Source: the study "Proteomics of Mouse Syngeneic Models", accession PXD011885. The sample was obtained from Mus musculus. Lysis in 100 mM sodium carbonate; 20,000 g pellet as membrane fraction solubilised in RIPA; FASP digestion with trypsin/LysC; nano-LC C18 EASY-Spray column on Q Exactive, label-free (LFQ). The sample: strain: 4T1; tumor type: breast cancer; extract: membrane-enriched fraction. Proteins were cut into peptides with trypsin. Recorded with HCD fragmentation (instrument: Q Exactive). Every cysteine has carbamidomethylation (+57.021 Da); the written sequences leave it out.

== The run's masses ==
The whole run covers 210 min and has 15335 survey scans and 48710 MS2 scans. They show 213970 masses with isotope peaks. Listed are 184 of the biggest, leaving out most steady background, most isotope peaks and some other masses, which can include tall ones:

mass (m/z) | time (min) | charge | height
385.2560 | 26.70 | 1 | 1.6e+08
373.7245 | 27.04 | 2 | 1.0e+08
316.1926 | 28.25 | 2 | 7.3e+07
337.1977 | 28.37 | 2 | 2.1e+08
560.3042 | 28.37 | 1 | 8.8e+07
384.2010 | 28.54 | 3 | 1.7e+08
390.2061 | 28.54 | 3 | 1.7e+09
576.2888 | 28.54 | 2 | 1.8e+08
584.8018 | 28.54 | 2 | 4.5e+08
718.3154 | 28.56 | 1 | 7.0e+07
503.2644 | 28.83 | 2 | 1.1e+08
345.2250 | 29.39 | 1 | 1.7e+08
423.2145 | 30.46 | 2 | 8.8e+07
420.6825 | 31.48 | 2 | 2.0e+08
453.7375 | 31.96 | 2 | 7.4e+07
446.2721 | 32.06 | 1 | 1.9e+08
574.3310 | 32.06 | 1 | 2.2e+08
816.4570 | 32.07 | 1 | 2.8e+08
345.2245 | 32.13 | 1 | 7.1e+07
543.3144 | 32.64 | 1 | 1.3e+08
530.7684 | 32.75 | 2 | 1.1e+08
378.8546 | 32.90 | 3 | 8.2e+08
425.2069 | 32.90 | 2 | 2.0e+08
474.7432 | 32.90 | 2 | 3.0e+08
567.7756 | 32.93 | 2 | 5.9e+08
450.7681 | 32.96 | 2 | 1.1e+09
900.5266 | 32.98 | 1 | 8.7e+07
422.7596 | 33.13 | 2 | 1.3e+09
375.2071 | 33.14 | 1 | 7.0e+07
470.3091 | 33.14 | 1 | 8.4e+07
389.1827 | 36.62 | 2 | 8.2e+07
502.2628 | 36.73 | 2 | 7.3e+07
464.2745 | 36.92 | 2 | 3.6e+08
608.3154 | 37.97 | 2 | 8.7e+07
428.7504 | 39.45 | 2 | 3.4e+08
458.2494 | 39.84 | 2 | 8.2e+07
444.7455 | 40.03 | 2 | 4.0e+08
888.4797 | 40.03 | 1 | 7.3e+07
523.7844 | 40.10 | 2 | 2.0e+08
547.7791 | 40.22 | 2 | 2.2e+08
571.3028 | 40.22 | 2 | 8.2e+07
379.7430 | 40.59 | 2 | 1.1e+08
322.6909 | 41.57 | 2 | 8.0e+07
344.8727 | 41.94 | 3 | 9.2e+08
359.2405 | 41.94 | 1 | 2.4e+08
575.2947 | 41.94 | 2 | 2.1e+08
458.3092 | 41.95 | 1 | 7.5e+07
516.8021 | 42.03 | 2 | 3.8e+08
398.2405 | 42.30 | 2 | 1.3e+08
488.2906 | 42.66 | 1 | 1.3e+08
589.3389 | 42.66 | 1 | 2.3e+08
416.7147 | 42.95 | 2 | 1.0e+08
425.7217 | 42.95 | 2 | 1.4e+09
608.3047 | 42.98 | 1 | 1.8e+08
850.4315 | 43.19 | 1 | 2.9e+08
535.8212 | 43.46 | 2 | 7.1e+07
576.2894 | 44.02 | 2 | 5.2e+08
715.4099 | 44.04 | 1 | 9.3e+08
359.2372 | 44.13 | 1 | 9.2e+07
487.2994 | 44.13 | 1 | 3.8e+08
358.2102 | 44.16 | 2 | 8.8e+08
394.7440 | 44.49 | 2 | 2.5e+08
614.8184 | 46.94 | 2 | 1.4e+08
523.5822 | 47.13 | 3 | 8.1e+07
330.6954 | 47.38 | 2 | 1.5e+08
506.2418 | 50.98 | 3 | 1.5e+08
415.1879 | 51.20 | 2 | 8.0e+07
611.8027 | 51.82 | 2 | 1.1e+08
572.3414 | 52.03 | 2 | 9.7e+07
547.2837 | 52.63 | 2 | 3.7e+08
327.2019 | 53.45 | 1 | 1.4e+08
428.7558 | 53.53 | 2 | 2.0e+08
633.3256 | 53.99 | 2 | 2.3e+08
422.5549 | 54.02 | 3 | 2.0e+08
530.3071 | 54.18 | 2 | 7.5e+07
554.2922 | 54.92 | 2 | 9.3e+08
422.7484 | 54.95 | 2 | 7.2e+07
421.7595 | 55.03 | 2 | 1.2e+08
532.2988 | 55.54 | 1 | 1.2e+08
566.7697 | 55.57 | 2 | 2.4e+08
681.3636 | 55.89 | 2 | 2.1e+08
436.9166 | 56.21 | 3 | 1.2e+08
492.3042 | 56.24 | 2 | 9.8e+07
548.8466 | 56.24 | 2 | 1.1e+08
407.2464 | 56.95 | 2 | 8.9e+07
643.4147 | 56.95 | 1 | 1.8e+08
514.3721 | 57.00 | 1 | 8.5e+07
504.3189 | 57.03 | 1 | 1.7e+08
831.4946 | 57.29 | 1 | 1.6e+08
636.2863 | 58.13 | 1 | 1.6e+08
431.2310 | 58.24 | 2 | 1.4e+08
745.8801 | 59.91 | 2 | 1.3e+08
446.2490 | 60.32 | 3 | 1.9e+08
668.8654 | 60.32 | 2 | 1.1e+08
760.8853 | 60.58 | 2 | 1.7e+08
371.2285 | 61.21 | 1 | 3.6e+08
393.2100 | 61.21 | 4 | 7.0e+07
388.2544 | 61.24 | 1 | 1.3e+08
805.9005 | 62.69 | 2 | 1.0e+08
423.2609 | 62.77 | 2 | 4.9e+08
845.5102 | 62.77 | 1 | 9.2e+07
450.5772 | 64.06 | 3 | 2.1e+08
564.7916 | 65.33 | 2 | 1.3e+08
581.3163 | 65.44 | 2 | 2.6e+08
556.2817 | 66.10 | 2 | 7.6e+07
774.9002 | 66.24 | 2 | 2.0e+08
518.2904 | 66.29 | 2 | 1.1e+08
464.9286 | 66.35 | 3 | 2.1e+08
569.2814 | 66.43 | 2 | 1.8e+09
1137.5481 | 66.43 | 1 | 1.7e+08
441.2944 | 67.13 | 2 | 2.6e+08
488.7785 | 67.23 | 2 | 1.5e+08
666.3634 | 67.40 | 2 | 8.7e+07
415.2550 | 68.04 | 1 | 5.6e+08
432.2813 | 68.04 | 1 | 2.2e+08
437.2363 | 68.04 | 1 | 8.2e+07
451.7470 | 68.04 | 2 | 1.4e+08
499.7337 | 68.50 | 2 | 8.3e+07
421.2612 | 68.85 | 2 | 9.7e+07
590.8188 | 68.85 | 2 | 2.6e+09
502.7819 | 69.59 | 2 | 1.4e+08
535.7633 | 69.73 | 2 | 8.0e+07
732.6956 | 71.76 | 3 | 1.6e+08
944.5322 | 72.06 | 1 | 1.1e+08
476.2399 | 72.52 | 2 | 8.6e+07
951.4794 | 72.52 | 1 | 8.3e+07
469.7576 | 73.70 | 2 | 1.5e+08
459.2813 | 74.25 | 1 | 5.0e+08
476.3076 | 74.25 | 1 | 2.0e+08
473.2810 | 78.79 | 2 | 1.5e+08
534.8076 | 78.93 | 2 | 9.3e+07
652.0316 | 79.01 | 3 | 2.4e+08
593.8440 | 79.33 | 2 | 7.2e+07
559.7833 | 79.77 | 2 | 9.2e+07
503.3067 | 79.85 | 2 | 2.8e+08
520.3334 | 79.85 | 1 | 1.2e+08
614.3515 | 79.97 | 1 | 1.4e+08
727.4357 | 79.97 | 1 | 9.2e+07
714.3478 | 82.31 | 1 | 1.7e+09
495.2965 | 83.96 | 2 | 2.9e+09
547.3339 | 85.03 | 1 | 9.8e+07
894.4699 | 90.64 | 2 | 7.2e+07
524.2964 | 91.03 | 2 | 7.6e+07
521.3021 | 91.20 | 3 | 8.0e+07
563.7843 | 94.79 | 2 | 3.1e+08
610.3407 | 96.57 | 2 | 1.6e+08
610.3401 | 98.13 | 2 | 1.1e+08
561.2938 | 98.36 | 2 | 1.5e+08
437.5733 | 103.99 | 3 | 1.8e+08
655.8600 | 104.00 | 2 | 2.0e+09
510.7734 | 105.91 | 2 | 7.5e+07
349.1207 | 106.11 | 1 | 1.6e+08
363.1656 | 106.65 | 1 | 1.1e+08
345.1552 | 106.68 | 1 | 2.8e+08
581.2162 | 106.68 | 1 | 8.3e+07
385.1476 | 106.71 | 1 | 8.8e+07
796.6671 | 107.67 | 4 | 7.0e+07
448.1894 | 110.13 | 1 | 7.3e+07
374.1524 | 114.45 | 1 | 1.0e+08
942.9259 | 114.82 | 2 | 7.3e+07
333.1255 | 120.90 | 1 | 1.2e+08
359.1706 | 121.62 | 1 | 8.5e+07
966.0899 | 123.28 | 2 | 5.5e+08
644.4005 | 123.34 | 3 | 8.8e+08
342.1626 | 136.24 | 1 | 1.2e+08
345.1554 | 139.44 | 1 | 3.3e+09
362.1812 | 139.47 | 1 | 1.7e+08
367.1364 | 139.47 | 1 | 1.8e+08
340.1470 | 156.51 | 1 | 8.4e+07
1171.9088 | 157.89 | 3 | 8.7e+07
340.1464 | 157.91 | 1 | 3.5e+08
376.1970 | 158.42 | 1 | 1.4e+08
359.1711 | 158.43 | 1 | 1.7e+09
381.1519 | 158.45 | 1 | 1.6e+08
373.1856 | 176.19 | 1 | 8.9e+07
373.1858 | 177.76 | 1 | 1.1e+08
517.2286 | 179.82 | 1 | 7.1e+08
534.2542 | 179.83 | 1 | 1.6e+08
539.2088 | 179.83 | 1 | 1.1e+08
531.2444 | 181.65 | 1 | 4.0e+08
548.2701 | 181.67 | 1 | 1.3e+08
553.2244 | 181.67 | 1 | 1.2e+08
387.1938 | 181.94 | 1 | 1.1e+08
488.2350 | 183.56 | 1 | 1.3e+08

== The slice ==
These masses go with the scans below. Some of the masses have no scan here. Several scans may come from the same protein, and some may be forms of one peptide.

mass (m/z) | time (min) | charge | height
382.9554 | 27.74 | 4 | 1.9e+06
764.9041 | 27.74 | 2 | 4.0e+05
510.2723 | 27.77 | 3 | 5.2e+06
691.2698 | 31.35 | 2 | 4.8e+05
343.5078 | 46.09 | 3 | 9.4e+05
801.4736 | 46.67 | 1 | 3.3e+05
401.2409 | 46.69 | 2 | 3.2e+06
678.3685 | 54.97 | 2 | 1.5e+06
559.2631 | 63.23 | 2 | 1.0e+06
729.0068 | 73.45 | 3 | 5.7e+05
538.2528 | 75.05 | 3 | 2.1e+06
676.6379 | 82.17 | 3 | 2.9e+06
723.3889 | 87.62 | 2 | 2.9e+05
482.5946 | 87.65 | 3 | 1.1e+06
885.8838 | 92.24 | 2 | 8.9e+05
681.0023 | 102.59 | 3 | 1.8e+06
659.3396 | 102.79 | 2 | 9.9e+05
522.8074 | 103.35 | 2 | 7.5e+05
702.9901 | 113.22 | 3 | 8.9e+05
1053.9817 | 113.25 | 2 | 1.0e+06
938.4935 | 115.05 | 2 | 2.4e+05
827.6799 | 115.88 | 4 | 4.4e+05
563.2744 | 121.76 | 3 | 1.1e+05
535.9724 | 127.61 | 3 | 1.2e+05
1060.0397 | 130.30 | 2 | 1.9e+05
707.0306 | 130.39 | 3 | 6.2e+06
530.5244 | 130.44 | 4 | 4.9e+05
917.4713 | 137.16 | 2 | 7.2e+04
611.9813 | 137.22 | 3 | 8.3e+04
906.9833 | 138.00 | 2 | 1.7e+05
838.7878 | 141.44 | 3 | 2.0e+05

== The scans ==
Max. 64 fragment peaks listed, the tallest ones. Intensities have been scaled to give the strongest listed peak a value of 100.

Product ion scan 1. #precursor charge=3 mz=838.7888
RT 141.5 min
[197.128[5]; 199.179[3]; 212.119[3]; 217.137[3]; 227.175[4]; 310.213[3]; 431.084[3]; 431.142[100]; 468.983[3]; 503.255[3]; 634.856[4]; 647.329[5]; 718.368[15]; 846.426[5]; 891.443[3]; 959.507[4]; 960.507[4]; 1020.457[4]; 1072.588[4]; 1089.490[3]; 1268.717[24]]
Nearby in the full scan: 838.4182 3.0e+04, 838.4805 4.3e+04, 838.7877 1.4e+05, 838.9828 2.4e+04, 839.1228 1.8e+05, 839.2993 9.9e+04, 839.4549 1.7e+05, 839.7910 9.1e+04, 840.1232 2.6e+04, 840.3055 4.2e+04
Fragment annotation: y5 647.329, y6 +A 718.368, y7 +Q 846.426, y8 +I 959.507, y9 +L 1072.588, y11 +PV 1268.717, y11^2 634.856, b9 1020.457, internal LPV 310.213, y8 M+1 960.507
Best hit: SLQSQSPEYLLPVLIQAAQLCR (90%)

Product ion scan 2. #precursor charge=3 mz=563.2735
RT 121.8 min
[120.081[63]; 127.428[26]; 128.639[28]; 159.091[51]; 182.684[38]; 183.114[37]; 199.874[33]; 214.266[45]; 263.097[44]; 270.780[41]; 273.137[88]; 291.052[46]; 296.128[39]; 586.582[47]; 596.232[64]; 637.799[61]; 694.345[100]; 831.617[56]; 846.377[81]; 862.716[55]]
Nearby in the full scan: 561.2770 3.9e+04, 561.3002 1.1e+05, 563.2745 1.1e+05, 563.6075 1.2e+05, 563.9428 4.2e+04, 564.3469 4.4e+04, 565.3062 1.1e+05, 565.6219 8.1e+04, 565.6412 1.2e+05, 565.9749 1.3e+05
Fragment annotation: y4 596.232, y6 +HL 846.377, y10^2 637.799, y11^2 +L 694.345, a2 273.137, immonium W 159.091
Best hit: NWLSELVHLTCCR (90%)

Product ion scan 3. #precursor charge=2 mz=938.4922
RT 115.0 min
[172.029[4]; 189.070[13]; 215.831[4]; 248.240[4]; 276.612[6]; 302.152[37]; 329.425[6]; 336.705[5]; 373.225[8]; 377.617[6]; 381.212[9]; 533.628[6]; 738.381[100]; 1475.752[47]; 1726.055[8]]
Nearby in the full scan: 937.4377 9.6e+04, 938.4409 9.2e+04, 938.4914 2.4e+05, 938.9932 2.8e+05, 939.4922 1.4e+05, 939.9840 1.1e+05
Fragment annotation: y3 +YAK 381.212, y13 1475.752, y13^2 738.381, b2 +MG 189.070, b3 +L 302.152
Best hit: MGLVPPGTQMEQLLYAK (90%)

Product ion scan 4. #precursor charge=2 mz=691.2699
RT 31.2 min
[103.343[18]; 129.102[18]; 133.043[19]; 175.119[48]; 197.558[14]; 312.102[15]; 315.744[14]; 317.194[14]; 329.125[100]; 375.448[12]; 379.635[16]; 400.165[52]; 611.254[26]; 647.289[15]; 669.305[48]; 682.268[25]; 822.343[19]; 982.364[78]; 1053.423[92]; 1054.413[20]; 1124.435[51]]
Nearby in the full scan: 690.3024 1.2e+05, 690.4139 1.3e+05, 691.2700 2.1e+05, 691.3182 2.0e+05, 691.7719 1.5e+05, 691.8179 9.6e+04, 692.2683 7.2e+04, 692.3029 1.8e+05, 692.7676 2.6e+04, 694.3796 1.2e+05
Fragment annotation: y1 +R 175.119, y3 +AA 317.194, y7 822.343, y8 +C 982.364, y10 +AA 1124.435, y11^2 +P 611.254, b3 +CPA 329.125, b4 +A 400.165, a1 133.043, p-H2O^2 682.268
Best hit: CPAACECSEAAR (99%)

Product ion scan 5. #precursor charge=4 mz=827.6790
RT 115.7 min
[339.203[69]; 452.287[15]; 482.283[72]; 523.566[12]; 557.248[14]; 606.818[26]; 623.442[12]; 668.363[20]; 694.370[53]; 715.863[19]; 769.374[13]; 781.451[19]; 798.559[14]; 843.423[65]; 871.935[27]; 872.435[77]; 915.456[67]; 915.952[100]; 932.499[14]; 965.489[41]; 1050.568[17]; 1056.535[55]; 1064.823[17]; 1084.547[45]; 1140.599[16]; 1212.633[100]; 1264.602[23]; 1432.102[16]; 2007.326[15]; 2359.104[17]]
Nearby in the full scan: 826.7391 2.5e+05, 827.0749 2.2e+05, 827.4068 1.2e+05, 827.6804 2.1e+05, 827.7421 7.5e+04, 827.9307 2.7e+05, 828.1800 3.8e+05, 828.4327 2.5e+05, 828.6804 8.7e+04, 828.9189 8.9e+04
Fragment annotation: y4 482.283, y6 +PD 694.370, y11 1212.633, y11^2 606.818, y13^2 +FA 715.863, y16^2 +PSA 843.423, y17^2 +G 871.935, y18^2 +S 915.456, y22^2 1084.547, b6 668.363, b7 +L 781.451, b10 +PDF 1140.599, internal PLQ 339.203, internal PLQL 452.287, y18^2 M+1 915.952
Best hit: SLEPLQLPDFPAAVSGPSAFAPGHNIPDHGLR (90%)

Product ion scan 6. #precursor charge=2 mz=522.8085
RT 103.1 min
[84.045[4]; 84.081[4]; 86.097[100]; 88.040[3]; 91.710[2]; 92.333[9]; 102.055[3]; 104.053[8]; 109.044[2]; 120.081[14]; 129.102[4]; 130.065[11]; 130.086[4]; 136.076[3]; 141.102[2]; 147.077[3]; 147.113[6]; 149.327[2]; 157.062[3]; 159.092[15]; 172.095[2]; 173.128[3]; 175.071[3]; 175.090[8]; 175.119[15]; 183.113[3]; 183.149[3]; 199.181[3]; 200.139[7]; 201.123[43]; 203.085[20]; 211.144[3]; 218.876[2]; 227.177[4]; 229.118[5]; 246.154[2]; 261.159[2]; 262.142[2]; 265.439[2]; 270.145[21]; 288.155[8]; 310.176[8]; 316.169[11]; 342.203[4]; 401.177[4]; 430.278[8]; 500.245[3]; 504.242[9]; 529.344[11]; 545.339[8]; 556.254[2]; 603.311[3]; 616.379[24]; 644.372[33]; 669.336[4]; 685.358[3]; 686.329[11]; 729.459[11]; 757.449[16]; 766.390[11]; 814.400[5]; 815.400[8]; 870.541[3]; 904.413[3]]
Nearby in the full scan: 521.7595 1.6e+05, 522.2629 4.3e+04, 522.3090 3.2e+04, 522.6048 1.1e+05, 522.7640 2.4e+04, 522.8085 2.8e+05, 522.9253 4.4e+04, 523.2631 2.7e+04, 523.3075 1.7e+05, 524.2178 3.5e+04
Fragment annotation: y1 +R 175.119, y2 +A 246.154, y4 +LA 430.278, y5 +V 529.344, y6 +D 644.372, y8 +LL 870.541, b2 +SS 175.071, b3 +L 288.155, b2-H2O 157.062, b3-H2O 270.145, a2 147.077, internal LLD 342.203, immonium L/I 86.097, immonium D 88.040
Best hit: SSLLDVLAAR (99%)

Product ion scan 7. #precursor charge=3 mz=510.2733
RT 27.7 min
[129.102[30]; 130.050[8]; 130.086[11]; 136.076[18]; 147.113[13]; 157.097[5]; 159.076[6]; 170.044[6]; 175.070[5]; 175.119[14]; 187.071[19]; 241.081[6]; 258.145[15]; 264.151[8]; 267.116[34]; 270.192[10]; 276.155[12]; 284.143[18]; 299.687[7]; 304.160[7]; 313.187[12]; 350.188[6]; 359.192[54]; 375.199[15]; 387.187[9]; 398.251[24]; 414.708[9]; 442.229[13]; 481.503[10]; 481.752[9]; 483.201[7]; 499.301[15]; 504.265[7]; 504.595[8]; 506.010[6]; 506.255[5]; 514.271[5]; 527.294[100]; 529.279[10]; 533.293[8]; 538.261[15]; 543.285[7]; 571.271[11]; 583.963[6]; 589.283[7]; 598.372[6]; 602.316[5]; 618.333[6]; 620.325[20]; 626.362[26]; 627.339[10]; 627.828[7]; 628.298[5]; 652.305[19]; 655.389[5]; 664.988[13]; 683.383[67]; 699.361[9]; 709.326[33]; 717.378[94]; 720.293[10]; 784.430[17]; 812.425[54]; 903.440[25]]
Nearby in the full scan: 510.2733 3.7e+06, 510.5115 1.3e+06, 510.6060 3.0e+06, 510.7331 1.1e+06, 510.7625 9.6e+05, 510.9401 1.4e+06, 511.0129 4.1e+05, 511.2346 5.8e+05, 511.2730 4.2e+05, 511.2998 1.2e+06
Fragment annotation: y1 +K 147.113, y2 +E 276.155, y4 +KE 533.293, y5 +S 620.325, y6 +P 717.378, y6^2 359.192, y8 +GE 903.440, b2 +RI 270.192, b3 +Q 398.251, b4 +E 527.294, b4^2 264.151, b5 +V 626.362, b6 +G 683.383, b7 +E 812.425, y1-H2O 129.102, y1-NH3 130.086, y2-H2O 258.145, y3-H2O 387.187, y5-H2O 602.316, y6-H2O 699.361, y6-H2O^2 350.188, y7-H2O^2 414.708, a4 499.301, a6 655.389, a7 784.430, p-H2O^3 504.265, p-NH3^3 504.595, internal VG 157.097, internal GE-CO 159.076, internal GE 187.071, internal PSK 313.187, internal EPSK 442.229, internal PSKEE 571.271
Best hit: RIQEVGEPSKEEK (99%)

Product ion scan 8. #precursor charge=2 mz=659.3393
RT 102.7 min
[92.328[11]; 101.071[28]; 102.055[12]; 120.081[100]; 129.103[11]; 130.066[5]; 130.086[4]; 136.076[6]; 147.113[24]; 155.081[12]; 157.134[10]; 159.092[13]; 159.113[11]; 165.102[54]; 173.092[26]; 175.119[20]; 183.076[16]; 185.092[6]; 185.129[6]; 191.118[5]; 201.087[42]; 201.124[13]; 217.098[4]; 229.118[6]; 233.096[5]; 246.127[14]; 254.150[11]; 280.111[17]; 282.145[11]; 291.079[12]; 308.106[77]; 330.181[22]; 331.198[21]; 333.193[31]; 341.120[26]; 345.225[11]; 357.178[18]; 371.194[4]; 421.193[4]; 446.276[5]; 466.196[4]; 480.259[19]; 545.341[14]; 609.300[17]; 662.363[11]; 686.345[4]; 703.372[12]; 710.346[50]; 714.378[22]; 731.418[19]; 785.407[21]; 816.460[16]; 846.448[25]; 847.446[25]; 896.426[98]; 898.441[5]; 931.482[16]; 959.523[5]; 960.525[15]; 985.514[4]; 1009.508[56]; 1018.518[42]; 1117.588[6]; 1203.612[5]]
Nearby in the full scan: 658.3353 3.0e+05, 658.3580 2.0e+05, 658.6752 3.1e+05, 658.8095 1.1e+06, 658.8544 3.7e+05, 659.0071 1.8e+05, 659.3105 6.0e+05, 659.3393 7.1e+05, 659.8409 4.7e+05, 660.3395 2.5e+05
Fragment annotation: y1 +K 147.113, y2 +W 333.193, y3 +L 446.276, y5 +EQ 703.372, y6 +L 816.460, y7 +D 931.482, y8 +S 1018.518, y9 +V 1117.588, b2 +EA 201.087, y1-H2O 129.103, y1-NH3 130.086, y5-NH3 686.345, b2-H2O 183.076, b3-H2O 282.145, a1 102.055, a2 173.092, internal LEQ 371.194, immonium Q 101.071, immonium W 159.092
Best hit: EAVSDLEQLWK (99%)
Another precursor seems to contribute: FCIWTESAFR, charge 2, m/z 658.81; its peaks: y1 175.119, b2 308.106, b3 421.193, y4 480.259, y5 609.300, y6 710.346, y7 896.426, y8 1009.508

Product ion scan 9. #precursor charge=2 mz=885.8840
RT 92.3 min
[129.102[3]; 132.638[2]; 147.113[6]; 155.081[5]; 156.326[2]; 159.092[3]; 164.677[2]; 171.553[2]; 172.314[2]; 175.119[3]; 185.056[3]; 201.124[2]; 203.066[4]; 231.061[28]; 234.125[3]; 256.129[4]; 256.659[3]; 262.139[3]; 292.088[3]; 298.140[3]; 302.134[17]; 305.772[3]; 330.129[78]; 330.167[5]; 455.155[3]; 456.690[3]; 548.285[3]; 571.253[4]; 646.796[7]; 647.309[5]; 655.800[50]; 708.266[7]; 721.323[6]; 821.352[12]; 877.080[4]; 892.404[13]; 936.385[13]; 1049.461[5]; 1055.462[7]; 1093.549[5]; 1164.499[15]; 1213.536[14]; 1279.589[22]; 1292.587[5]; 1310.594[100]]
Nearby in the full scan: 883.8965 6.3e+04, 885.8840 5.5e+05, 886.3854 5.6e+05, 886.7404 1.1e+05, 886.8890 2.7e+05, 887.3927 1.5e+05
Fragment annotation: y1 +K 147.113, y2 +D 262.139, y7 892.404, y8 +Y 1055.462, y10 +GT 1213.536, y11 +P 1310.594, y11^2 655.800, y12^2 +M 721.323, b2 +DD 231.061, b3 +V 330.129, y1-H2O 129.102, y11-H2O 1292.587, y11-H2O^2 646.796, a2 203.066, a3 302.134, internal PG 155.081, internal PGT 256.129, internal PGTYCE 708.266
Best hit: DDVMPGTYCEIDLDK (99%)

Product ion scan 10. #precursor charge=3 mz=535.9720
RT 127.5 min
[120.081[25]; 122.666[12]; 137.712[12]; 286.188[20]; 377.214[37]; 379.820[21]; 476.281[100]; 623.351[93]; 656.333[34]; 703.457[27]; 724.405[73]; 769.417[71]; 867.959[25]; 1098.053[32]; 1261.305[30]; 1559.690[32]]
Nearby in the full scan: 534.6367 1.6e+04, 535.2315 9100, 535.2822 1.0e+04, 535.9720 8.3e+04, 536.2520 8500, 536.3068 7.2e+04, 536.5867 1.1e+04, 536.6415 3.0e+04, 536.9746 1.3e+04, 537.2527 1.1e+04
Fragment annotation: y3 +TTR 377.214, y4 +V 476.281, y5 +F 623.351, y6 +T 724.405, b6 656.333, b7 +L 769.417, immonium F 120.081
Best hit: DGLRDVLLTFVTTR (90%)

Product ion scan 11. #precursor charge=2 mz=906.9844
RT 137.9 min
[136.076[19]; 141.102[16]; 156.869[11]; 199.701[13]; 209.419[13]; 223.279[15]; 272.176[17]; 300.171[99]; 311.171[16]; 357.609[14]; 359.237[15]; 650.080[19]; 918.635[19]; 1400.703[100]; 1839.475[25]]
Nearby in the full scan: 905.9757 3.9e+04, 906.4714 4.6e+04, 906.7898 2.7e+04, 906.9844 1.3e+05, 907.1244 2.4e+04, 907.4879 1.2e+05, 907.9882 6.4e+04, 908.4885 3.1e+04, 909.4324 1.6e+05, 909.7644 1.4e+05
Fragment annotation: y12 1400.703, b2 +LW 300.171, a2 272.176, internal PVN 311.171
Best hit: LWLPVNLTWADLEDK (60%)

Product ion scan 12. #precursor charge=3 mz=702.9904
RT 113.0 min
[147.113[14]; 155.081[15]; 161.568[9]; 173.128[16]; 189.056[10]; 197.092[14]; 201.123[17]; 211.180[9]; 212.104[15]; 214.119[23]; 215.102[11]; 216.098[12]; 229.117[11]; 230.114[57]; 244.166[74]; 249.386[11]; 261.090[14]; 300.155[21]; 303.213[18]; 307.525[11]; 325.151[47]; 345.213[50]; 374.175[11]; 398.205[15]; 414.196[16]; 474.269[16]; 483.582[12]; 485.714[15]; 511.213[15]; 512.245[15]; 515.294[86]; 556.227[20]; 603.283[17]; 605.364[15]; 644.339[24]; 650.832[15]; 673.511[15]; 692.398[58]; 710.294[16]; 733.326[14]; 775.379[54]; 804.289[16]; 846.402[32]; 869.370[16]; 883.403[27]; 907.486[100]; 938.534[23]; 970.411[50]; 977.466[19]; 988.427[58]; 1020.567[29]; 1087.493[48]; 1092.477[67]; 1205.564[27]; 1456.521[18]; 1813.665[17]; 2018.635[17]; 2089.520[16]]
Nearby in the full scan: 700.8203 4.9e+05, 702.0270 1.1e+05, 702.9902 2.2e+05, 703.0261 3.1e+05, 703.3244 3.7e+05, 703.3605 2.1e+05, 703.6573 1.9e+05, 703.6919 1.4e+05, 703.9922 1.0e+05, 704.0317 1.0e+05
Fragment annotation: y1 +K 147.113, y2 +R 303.213, y4 +PD 515.294, y5 +E 644.339, y6 +M 775.379, y7 +A 846.402, y8 +M 977.466, y9 +D 1092.477, y10 +L 1205.564, y10^2 603.283, y12^2 +ME 733.326, b2 +[Acetyl]-AT 215.102, b4 +QA 414.196, b2-H2O 197.092, b3-H2O 325.151, b5-H2O 511.213, internal ADL 300.155, internal LME 374.175
Best hit: [Acetyl]-ATQADLMELDMAMEPDRK (99%)
Another precursor seems to contribute: FPEEEAPSTVLSQSLFTPK, charge 3, m/z 703.02; its peaks: y2 244.166, y3 345.213, y5 605.364, y6 692.398, y8 907.486, b9 988.427, y9 1020.567, b10 1087.493

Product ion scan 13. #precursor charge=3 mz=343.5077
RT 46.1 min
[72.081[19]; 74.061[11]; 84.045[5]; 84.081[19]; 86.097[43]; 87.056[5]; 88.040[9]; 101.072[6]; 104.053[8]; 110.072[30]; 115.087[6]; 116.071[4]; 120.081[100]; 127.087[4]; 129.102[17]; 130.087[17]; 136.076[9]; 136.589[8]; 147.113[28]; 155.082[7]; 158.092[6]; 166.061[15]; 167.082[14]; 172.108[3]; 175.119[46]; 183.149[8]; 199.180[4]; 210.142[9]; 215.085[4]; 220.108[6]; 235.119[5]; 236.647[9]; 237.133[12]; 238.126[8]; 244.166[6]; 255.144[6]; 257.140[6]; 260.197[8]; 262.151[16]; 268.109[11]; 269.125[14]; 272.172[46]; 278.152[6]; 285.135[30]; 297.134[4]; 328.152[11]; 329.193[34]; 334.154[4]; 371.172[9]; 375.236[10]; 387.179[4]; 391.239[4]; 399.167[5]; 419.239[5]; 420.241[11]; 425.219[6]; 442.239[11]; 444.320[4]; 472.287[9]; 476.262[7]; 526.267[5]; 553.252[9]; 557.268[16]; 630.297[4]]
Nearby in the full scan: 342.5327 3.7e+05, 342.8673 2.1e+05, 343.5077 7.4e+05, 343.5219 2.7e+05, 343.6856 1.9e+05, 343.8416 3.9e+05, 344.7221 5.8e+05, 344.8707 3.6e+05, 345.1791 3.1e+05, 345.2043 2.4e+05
Fragment annotation: y1 +R 175.119, y2 +P 272.172, y2^2 136.589, y3 +G 329.193, y4 +F 476.262, b2 +FH 285.135, b4^2 +PG 220.108, b5 +N 553.252, y1-NH3 158.092, y2-NH3 255.144, y6-NH3 630.297, a2 257.140, internal PG-CO 127.087, internal PG 155.082, internal HP 235.119, internal PGN 269.125, immonium N 87.056, immonium H 110.072, immonium F 120.081
Best hit: FHPGNFGPR (99%)

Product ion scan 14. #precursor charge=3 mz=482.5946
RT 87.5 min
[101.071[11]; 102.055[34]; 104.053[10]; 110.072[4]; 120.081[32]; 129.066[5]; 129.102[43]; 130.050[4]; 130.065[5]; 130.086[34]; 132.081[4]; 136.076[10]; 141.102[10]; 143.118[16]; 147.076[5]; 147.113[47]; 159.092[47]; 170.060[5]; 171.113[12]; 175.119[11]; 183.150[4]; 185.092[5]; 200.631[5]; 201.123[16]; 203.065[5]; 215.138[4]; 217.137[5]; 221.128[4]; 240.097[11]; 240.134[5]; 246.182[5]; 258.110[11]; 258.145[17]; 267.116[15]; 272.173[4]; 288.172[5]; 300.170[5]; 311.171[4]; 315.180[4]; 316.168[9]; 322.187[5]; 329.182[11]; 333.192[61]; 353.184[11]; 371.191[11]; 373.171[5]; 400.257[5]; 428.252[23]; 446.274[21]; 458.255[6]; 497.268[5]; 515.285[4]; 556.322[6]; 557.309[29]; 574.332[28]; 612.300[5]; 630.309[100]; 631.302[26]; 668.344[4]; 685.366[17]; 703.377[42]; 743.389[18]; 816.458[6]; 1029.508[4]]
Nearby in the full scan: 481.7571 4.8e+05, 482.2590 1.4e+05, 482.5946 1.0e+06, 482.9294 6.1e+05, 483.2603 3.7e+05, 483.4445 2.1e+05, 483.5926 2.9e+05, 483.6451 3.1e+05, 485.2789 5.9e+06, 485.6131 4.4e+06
Compared with scan 8, the neutral mass is about 128.10 Da heavier. Shared peaks include scan 8's y1, y2, y3, y5 and y6. Shifted by that mass: that scan's b2 to 329.182 (b3 here).
Fragment annotation: y1 +K 147.113, y2 +W 333.192, y3 +L 446.274, y4 +Q 574.332, y5 +E 703.377, y6 +L 816.458, b2 +KE 258.145, b3 +A 329.182, b4 +V 428.252, b5 +S 515.285, b6 +D 630.309, b7 +L 743.389, y1-H2O 129.102, y1-NH3 130.086, y2-H2O 315.180, y2-NH3 316.168, y4-H2O 556.322, y4-NH3 557.309, y5-H2O 685.366, b2-H2O 240.134, b3-H2O 311.171, b5-H2O 497.268, b6-H2O 612.300, a4 400.257, internal AV-CO 143.118, internal AV 171.113, internal SD 203.065, internal EQ-H2O 240.097, internal EQ 258.110, internal LW-CO 272.173, internal LW 300.170, internal LEQ-H2O 353.184, internal LEQ 371.191, internal AVSD 373.171, immonium Q 101.071, immonium E 102.055, immonium W 159.092
Best hit: KEAVSDLEQLWK (99%)

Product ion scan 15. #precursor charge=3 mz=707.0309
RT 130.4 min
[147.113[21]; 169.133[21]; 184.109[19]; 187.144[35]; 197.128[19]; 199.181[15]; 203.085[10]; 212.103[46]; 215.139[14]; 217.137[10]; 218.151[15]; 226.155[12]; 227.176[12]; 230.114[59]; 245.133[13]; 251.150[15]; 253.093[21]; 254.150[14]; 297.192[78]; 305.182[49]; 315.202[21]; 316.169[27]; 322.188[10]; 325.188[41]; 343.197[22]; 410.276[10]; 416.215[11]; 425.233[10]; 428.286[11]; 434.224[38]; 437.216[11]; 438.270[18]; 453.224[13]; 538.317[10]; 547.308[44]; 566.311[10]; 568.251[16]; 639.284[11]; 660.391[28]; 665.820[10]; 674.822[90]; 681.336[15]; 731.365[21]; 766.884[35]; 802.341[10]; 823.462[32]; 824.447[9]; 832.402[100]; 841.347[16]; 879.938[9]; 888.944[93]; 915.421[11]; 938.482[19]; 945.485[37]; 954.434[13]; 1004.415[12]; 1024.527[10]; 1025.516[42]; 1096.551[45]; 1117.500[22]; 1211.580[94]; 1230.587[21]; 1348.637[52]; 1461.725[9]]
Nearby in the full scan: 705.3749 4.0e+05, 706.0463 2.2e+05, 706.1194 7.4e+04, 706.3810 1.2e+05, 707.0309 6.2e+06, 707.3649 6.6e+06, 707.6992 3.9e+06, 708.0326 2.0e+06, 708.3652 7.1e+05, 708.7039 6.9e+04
Fragment annotation: y1 +K 147.113, y2 +A 218.151, y3 +S 305.182, y4 +E 434.224, y5 +L 547.308, y6 +L 660.391, y7 +Y 823.462, y8 +D 938.482, y9 +S 1025.516, y10 +A 1096.551, y11 +D 1211.580, y12 +H 1348.637, y12^2 674.822, y13 +L 1461.725, y13^2 731.365, y14^2 +A 766.884, y15^2 +M 832.402, y16^2 +I 888.944, y17^2 +L 945.485, y19^2 +GT 1024.527, b3 +AGT 230.114, b4 +L 343.197, y4-H2O 416.215, y6-NH3^2 322.188, y12-H2O^2 665.820, y16-H2O^2 879.938, b3-H2O 212.103, b4-H2O 325.188, b5-H2O 438.270, a4 315.202, internal TL-CO 187.144, internal TL-H2O 197.128, internal LI-CO 199.181, internal MA 203.085, internal TL 215.139, internal IM-CO 217.137, internal LI 227.176, internal IM 245.133, internal LH 251.150, internal HD 253.093, internal IMA 316.169, internal ALHD 437.216, internal MALH 453.224
Best hit: AGTLIMALHDASDYLLESAK (99%)

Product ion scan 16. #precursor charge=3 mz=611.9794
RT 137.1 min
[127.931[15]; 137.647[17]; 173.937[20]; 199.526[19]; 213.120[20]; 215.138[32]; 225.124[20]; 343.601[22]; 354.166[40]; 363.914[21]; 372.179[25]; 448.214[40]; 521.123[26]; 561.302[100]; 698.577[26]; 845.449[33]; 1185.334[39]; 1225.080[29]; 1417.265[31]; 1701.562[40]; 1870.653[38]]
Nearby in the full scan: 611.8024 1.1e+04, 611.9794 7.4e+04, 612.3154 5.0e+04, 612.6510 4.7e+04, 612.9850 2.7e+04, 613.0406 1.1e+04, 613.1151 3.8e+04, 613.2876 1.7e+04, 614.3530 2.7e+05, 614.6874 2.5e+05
Fragment annotation: y4 448.214, y5 +L 561.302, y8 +GNL 845.449, b3 +ELE 372.179, b2-H2O 225.124, b3-H2O 354.166, a2 215.138
Best hit: ELELEFDLGNLLASDR (90%)

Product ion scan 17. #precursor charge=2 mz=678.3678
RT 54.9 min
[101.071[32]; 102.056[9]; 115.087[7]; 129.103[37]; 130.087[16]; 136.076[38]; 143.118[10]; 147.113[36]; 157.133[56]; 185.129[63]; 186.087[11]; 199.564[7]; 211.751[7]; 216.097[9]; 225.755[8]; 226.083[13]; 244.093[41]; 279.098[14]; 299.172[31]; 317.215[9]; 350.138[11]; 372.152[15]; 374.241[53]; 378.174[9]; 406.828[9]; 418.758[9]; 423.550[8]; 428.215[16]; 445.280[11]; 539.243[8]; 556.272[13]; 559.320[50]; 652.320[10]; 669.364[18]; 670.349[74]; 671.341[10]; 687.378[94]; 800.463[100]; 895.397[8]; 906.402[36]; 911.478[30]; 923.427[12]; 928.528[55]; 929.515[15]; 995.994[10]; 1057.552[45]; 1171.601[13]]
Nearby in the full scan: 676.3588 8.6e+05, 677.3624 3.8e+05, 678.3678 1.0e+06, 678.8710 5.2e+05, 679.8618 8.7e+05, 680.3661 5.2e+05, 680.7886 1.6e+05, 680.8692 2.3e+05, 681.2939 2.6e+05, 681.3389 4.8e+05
Fragment annotation: y1 +K 147.113, y3 +GL 317.215, y4 +G 374.241, y5 +A 445.280, y6 +N 559.320, y7 +Q 687.378, y8 +I 800.463, y9 +Q 928.528, y11 +NE 1171.601, b2 +LA 185.129, b3 +N 299.172, b4 +E 428.215, b5 +Q 556.272, b6 +I 669.364, y1-H2O 129.103, y1-NH3 130.087, y7-NH3 670.349, b5-NH3 539.243, a2 157.133, internal AN 186.087, internal NE-CO 216.097, internal NE-H2O 226.083, internal NE 244.093, internal NEQ 372.152, immonium Q 101.071, immonium E 102.056
Best hit: LANEQIQNAGGLK (99%)

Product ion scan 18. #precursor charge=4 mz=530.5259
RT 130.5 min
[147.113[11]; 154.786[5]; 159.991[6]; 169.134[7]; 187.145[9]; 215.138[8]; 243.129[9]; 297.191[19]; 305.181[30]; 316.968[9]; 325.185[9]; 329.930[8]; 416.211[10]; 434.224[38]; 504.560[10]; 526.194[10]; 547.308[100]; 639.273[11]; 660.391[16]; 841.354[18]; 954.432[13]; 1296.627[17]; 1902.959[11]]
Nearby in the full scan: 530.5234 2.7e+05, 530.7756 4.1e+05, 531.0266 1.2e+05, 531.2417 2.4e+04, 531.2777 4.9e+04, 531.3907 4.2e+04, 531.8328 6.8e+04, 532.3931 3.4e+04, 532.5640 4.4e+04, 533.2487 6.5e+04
The same neutral mass as scan 15, at another charge and at about the same time. Recurring here: that scan's y1, y3, y4, y5 and y6.
Fragment annotation: y1 +K 147.113, y3 +SA 305.181, y4 +E 434.224, y5 +L 547.308, y6 +L 660.391, b13 1296.627, y4-H2O 416.211, b4-H2O 325.185, internal TL-CO 187.145, internal TL 215.138
Best hit: AGTLIMALHDASDYLLESAK (90%)

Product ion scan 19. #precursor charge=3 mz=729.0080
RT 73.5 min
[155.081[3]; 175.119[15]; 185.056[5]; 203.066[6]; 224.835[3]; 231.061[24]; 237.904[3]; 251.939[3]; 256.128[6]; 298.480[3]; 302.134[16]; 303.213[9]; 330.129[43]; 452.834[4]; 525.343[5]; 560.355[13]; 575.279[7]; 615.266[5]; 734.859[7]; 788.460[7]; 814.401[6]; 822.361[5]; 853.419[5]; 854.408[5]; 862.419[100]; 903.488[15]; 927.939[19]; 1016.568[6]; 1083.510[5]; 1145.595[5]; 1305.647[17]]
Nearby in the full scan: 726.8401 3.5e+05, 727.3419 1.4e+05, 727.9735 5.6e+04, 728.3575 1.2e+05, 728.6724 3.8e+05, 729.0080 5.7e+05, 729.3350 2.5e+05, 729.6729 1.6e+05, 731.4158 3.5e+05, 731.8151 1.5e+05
Fragment annotation: y1 +R 175.119, y2 +K 303.213, y4 +KE 560.355, y6 +LD 788.460, y7 +D 903.488, y8 +I 1016.568, y10 +CE 1305.647, y11^2 +Y 734.859, y14^2 +PGT 862.419, y15^2 +M 927.939, b2 +DD 231.061, b3 +V 330.129, y14-H2O^2 853.419, a2 203.066, a3 302.134, internal PG 155.081, internal PGT 256.128
Best hit: DDVMPGTYCEIDLDKEKR isolated at M+1 (99%)

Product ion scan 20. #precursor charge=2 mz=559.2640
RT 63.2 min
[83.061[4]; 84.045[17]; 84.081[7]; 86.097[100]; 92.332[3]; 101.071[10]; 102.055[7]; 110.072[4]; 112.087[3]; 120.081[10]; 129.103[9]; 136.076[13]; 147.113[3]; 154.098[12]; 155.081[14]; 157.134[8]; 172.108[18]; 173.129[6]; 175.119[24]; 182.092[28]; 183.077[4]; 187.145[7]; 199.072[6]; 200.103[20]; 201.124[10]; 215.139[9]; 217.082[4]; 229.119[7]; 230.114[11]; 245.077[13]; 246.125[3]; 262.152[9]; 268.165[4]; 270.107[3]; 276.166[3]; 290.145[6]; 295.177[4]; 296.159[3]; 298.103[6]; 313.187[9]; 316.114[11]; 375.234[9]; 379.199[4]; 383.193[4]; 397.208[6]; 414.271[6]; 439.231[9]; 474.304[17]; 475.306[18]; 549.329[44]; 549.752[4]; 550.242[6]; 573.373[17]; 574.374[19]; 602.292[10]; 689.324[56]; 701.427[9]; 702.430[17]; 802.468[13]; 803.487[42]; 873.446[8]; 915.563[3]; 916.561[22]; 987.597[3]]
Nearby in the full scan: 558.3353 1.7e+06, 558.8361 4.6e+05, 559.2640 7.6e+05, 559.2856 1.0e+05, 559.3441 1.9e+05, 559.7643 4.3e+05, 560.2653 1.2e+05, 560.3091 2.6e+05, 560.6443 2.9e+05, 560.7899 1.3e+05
Fragment annotation: y1 +R 175.119, y2 +T 276.166, y3 +Y 439.231, y4 +Y 602.292, y5 +S 689.324, y7 +AI 873.446, b2 +ED 245.077, b3 +A 316.114, b3-H2O 298.103, a1 102.055, a2 217.082, immonium E-H2O 84.045, immonium L/I 86.097, immonium R-NH3 112.087, immonium Y 136.076
Best hit: EDAISYYTR (99%)
Another precursor seems to contribute: QAITQVVISR, charge 2, m/z 557.83; its peaks: b2 200.103, y2 262.152, b3 313.187, y3 375.234, y4 474.304, y5 573.373, y6 701.427, y8 915.563

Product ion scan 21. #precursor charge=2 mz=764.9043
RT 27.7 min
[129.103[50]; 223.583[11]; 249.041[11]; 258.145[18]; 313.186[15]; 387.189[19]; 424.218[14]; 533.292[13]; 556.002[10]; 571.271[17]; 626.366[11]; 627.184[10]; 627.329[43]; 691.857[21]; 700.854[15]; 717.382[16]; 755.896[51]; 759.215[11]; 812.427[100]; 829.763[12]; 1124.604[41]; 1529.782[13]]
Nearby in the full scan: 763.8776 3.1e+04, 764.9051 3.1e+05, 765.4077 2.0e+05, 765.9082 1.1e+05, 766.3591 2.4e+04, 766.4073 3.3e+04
Same neutral mass as scan 7, in a different charge state and at about the same time. Recurring here: scan 7's b5, b7, y4 and y6.
Fragment annotation: y4 533.292, y6 +PS 717.382, b5 626.366, b7 +GE 812.427, b10 +PSK 1124.604, b11^2 +E 627.329, b12^2 +E 691.857, y1-H2O 129.103, y2-H2O 258.145, y3-H2O 387.189, p-H2O^2 755.896, internal PSK 313.186, internal PSKEE 571.271
Best hit: RIQEVGEPSKEEK (99%)

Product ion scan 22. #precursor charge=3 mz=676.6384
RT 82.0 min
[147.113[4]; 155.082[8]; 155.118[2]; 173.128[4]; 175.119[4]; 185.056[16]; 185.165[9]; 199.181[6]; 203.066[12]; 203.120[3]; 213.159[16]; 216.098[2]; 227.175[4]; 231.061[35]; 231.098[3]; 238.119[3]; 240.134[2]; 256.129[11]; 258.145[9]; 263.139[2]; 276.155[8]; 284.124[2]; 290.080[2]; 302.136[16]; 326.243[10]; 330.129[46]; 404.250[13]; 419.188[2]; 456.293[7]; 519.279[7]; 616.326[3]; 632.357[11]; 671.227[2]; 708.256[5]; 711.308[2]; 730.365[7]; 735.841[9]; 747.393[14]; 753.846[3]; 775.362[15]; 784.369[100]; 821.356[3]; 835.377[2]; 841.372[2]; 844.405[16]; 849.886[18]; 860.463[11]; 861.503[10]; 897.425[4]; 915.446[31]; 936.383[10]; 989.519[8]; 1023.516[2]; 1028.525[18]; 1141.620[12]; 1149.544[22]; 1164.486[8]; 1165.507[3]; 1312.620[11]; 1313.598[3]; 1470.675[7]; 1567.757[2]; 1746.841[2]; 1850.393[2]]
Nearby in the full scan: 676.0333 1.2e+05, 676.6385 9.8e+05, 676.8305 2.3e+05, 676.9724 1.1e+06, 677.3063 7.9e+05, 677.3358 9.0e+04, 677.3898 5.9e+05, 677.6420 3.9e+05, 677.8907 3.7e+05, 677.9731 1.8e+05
Compared with scan 9, the neutral mass is about 257.14 Da heavier. Recurring here: scan 9's b2, b3 and y1. Moved by the same mass, divided by the ion's charge: that scan's y2 to 519.279 (y4 here), y7 to 1149.544 (y9 here), y8 to 1312.620 (y10 here), y10 to 1470.675 (y12 here), y11^2 to 784.369 (y13^2 here).
Fragment annotation: y1 +K 147.113, y2 +E 276.155, y3 +K 404.250, y4 +D 519.279, y5 +L 632.357, y6 +D 747.393, y7 +I 860.463, y8 +E 989.519, y9 +C 1149.544, y10 +Y 1312.620, y12 +GT 1470.675, y12^2 735.841, y13^2 +P 784.369, y14^2 +M 849.886, b2 +DD 231.061, b3 +V 330.129, y2-H2O 258.145, y6-NH3 730.365, y13-H2O^2 775.362, y14-NH3^2 841.372, a2 203.066, a3 302.136, internal PG 155.082, internal PGT-H2O 238.119, internal PGT 256.129, internal CE 290.080
Best hit: DDVMPGTYCEIDLDKEK (99%)
Another precursor seems to contribute: LVILANNCPALR, charge 2, m/z 677.39; its peaks: y1 175.119, b2 213.159, b3 326.243, y4 456.293, y5 616.326, y7 844.405, y8 915.446, y9 1028.525, y10 1141.620

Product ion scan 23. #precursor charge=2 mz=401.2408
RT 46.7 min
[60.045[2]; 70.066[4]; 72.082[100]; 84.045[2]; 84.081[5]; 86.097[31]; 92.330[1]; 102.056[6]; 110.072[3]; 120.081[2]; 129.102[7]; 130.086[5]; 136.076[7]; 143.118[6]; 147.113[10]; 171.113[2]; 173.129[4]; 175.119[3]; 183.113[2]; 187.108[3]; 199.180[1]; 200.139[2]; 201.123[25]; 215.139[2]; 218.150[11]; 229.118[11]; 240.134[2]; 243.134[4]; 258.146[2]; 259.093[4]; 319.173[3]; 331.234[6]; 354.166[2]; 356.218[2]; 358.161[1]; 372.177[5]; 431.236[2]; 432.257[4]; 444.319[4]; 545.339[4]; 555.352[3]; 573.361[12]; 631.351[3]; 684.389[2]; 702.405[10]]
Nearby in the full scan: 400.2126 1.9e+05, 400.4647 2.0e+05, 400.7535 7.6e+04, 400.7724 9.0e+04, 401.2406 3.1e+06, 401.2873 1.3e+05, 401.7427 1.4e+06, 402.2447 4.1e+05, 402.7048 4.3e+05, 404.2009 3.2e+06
Fragment annotation: y1 +K 147.113, y2 +A 218.150, y3 +L 331.234, y4 +L 444.319, y5 +E 573.361, y6 +E 702.405, b2 +VE 229.118, b3 +E 358.161, y1-H2O 129.102, y1-NH3 130.086, y2-H2O 200.139, y5-H2O 555.352, y6-H2O 684.389, a2 201.123, internal EL-CO 215.139, internal EL 243.134, internal EE 259.093, internal EEL-H2O 354.166, internal ELL 356.218, internal EEL 372.177, immonium V 72.082, immonium E-H2O 84.045, immonium K-NH3 84.081, immonium L/I 86.097, immonium E 102.056
Best hit: VEELLAK (95%); else VEEILAK (5%)

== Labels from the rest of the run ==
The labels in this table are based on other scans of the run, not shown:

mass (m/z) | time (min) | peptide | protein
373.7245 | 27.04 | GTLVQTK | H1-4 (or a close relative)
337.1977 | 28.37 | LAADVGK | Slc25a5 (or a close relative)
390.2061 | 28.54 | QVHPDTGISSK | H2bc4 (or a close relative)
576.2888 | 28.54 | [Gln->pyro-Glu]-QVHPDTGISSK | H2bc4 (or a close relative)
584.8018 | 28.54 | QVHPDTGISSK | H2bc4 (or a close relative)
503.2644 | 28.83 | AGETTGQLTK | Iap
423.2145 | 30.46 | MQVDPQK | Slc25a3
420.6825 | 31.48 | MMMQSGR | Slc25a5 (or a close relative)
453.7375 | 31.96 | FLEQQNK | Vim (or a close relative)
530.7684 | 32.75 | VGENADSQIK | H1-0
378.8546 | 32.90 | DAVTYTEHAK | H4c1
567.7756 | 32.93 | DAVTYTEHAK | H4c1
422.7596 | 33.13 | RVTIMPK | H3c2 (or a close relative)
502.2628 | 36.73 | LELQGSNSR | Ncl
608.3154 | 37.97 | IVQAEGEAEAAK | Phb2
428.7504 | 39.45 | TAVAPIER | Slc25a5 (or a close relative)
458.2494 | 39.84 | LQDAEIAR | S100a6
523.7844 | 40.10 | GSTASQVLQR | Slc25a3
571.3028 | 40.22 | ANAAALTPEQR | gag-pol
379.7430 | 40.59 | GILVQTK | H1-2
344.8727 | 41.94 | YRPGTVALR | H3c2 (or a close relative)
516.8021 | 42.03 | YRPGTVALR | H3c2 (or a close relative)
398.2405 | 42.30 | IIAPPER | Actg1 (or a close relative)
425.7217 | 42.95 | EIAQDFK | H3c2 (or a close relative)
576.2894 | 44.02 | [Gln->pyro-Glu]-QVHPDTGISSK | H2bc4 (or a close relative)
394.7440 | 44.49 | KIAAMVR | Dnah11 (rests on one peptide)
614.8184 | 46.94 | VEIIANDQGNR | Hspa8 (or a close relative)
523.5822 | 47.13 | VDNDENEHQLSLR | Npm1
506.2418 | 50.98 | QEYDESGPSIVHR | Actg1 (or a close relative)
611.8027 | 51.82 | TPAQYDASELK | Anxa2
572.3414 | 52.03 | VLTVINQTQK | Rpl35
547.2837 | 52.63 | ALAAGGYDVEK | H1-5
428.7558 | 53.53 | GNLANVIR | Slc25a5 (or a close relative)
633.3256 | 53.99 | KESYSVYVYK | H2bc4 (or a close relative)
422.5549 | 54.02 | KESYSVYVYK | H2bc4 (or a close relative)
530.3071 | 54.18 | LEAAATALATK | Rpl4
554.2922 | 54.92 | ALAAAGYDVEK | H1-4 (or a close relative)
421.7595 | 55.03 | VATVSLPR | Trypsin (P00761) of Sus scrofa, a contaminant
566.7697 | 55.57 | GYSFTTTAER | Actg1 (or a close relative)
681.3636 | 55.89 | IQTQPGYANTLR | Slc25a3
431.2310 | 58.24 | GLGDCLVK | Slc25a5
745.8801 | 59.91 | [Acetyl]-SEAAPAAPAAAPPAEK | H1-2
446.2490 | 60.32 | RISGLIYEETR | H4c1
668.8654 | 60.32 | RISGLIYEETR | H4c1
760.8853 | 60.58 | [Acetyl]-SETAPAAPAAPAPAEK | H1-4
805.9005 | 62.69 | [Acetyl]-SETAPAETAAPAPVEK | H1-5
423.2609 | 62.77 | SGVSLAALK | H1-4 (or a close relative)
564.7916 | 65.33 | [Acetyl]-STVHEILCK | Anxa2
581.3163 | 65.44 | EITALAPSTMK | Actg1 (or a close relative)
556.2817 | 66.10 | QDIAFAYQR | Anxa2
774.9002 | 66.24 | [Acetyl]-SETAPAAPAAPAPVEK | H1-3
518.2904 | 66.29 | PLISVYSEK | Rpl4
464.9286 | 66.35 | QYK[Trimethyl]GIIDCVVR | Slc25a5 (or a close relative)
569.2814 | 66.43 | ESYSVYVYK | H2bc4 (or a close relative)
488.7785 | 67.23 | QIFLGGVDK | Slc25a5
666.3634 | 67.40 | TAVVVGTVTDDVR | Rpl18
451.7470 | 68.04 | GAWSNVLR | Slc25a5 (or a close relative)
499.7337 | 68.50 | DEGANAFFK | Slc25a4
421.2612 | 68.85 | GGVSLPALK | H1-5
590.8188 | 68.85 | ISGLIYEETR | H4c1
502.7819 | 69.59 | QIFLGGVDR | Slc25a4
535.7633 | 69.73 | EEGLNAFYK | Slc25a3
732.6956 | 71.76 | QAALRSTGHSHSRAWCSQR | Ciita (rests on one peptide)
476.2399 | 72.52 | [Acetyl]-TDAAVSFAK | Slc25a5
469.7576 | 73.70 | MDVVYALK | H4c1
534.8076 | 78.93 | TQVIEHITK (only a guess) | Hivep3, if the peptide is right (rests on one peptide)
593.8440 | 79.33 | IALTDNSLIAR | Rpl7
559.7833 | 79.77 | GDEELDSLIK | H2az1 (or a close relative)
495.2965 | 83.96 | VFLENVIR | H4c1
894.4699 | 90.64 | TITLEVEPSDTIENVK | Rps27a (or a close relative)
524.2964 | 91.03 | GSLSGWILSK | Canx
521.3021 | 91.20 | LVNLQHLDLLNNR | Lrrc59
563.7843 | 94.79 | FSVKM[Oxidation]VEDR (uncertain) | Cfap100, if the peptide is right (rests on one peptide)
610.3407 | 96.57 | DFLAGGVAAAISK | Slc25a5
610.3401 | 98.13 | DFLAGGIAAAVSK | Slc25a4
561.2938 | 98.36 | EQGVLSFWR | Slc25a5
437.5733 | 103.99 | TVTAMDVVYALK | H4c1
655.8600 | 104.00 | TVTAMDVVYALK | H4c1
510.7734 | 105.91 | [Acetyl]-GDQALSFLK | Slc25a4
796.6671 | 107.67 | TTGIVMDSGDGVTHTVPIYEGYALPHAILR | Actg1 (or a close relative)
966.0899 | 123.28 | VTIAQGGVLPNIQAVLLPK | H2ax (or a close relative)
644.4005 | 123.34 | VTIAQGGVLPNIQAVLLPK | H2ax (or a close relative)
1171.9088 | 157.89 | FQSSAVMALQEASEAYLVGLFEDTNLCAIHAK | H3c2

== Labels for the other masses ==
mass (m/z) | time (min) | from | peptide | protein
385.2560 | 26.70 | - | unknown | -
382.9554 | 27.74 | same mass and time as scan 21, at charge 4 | RIQEVGEPSKEEK | Sec62
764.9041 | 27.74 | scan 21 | RIQEVGEPSKEEK | Sec62
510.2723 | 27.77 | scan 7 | RIQEVGEPSKEEK | Sec62
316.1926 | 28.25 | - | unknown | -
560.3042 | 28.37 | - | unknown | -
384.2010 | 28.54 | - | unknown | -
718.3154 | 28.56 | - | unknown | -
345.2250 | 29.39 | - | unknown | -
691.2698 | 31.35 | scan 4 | CPAACECSEAAR | Tpbg
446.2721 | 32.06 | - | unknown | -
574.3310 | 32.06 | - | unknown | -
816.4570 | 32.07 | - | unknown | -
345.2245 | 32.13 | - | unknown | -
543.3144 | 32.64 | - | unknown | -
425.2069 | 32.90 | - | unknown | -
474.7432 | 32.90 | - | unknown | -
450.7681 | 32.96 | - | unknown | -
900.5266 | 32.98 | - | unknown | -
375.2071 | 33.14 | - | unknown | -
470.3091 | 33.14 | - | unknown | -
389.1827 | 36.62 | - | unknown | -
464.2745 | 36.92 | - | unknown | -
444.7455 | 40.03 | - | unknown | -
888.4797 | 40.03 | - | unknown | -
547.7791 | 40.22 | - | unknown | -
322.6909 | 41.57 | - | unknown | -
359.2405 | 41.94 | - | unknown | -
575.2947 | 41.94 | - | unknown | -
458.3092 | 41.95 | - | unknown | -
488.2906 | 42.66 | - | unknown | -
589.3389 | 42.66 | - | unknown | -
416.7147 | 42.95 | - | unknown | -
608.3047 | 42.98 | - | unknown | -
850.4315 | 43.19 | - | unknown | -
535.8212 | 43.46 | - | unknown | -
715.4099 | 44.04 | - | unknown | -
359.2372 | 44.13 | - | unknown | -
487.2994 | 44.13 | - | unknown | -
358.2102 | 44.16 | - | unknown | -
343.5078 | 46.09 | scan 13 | FHPGNFGPR | Mrps25
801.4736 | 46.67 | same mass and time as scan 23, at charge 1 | VEELLAK | Rrs1 (or a close relative)
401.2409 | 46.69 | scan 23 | VEELLAK | Rrs1 (or a close relative)
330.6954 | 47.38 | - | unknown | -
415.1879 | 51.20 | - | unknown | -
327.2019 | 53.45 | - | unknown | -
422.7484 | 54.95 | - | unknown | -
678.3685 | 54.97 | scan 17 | LANEQIQNAGGLK | Antxr2
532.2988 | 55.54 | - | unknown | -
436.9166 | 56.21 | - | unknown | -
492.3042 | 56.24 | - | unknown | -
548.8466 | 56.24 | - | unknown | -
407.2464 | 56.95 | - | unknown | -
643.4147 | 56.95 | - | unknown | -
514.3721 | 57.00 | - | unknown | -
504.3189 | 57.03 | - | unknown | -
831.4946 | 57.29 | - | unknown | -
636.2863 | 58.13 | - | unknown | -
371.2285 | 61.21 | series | likely an ethoxylated polymer, in a series with steps of C2H4O | -
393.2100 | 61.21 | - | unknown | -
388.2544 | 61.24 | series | likely an ethoxylated polymer, in a series with steps of C2H4O | -
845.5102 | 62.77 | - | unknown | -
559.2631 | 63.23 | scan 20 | EDAISYYTR | Tmem63a
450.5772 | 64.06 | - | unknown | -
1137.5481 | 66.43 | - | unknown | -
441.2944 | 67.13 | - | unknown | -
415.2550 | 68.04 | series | likely an ethoxylated polymer, in a series with steps of C2H4O | -
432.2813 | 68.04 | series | likely an ethoxylated polymer, in a series with steps of C2H4O | -
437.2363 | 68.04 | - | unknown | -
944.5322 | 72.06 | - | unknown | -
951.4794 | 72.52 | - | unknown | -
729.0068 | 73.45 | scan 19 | DDVMPGTYCEIDLDKEKR isolated at M+1 | Tm9sf3
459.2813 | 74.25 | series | likely an ethoxylated polymer, in a series with steps of C2H4O | -
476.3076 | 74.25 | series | likely an ethoxylated polymer, in a series with steps of C2H4O | -
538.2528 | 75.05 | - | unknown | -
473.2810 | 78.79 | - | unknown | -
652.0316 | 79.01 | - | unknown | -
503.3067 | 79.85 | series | likely an ethoxylated polymer, in a series with steps of C2H4O | -
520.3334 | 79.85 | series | likely an ethoxylated polymer, in a series with steps of C2H4O | -
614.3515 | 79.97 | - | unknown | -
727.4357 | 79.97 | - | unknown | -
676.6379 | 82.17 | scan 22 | DDVMPGTYCEIDLDKEK | Tm9sf3
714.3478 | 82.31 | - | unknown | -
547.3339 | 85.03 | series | likely an ethoxylated polymer, in a series with steps of C2H4O | -
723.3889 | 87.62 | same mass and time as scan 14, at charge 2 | KEAVSDLEQLWK | Srp72
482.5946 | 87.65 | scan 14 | KEAVSDLEQLWK | Srp72
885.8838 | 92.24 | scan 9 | DDVMPGTYCEIDLDK | Tm9sf3
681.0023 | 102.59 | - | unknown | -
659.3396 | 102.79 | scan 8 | EAVSDLEQLWK | Srp72
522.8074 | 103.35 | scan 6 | SSLLDVLAAR | Abcg2
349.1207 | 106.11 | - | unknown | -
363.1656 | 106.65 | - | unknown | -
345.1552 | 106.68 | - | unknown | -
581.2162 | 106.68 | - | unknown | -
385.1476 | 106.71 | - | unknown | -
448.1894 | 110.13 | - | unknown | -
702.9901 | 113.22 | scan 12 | [Acetyl]-ATQADLMELDMAMEPDRK | Ctnnb1
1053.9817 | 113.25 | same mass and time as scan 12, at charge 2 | [Acetyl]-ATQADLMELDMAMEPDRK | Ctnnb1
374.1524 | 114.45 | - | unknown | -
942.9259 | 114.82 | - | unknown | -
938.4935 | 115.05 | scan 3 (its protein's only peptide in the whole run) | MGLVPPGTQMEQLLYAK | Sfxn2 (rests on one peptide)
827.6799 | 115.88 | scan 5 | SLEPLQLPDFPAAVSGPSAFAPGHNIPDHGLR | Mavs
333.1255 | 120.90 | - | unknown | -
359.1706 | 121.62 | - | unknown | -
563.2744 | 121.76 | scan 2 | NWLSELVHLTCCR | Gpat3
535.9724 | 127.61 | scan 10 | DGLRDVLLTFVTTR | Fam234b
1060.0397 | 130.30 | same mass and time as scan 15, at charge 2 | AGTLIMALHDASDYLLESAK | Cers2
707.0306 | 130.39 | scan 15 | AGTLIMALHDASDYLLESAK | Cers2
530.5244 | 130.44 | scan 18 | AGTLIMALHDASDYLLESAK | Cers2
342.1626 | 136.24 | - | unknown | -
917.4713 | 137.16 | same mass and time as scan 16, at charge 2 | ELELEFDLGNLLASDR | Rrs1
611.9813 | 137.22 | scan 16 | ELELEFDLGNLLASDR | Rrs1
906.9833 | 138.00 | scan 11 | LWLPVNLTWADLEDK (uncertain) | Cers2, if the peptide is right
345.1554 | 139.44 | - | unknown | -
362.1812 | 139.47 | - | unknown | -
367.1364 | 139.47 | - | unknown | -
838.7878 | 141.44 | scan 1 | SLQSQSPEYLLPVLIQAAQLCR | Srp72
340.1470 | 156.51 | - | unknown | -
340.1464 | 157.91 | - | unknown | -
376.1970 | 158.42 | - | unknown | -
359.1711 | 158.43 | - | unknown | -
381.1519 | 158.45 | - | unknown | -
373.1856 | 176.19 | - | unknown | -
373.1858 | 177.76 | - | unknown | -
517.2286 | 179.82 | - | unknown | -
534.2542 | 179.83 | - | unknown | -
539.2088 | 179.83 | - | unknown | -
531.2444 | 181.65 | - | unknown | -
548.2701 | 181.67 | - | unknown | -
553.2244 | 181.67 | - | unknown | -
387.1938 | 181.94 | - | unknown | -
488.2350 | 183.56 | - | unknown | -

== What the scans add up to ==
- Scans 1, 8 and 14: 3 peptides of Signal recognition particle subunit SRP72 (Srp72, F8VQC1). These scans cover residues 329-350 and 464-475 of its 671 residues.
- Scans 9, 19 and 22: 3 peptides of Transmembrane 9 superfamily member 3 (Tm9sf3, Q9ET30). These scans cover residues 98-115 of its 587 residues.
- Scans 16 and 23: 2 peptides of Ribosome biogenesis regulatory protein homolog (Rrs1, Q9CYH6). These scans cover residues 6-12 and 29-44 of its 365 residues. 1 of the peptides could also come from a close relative.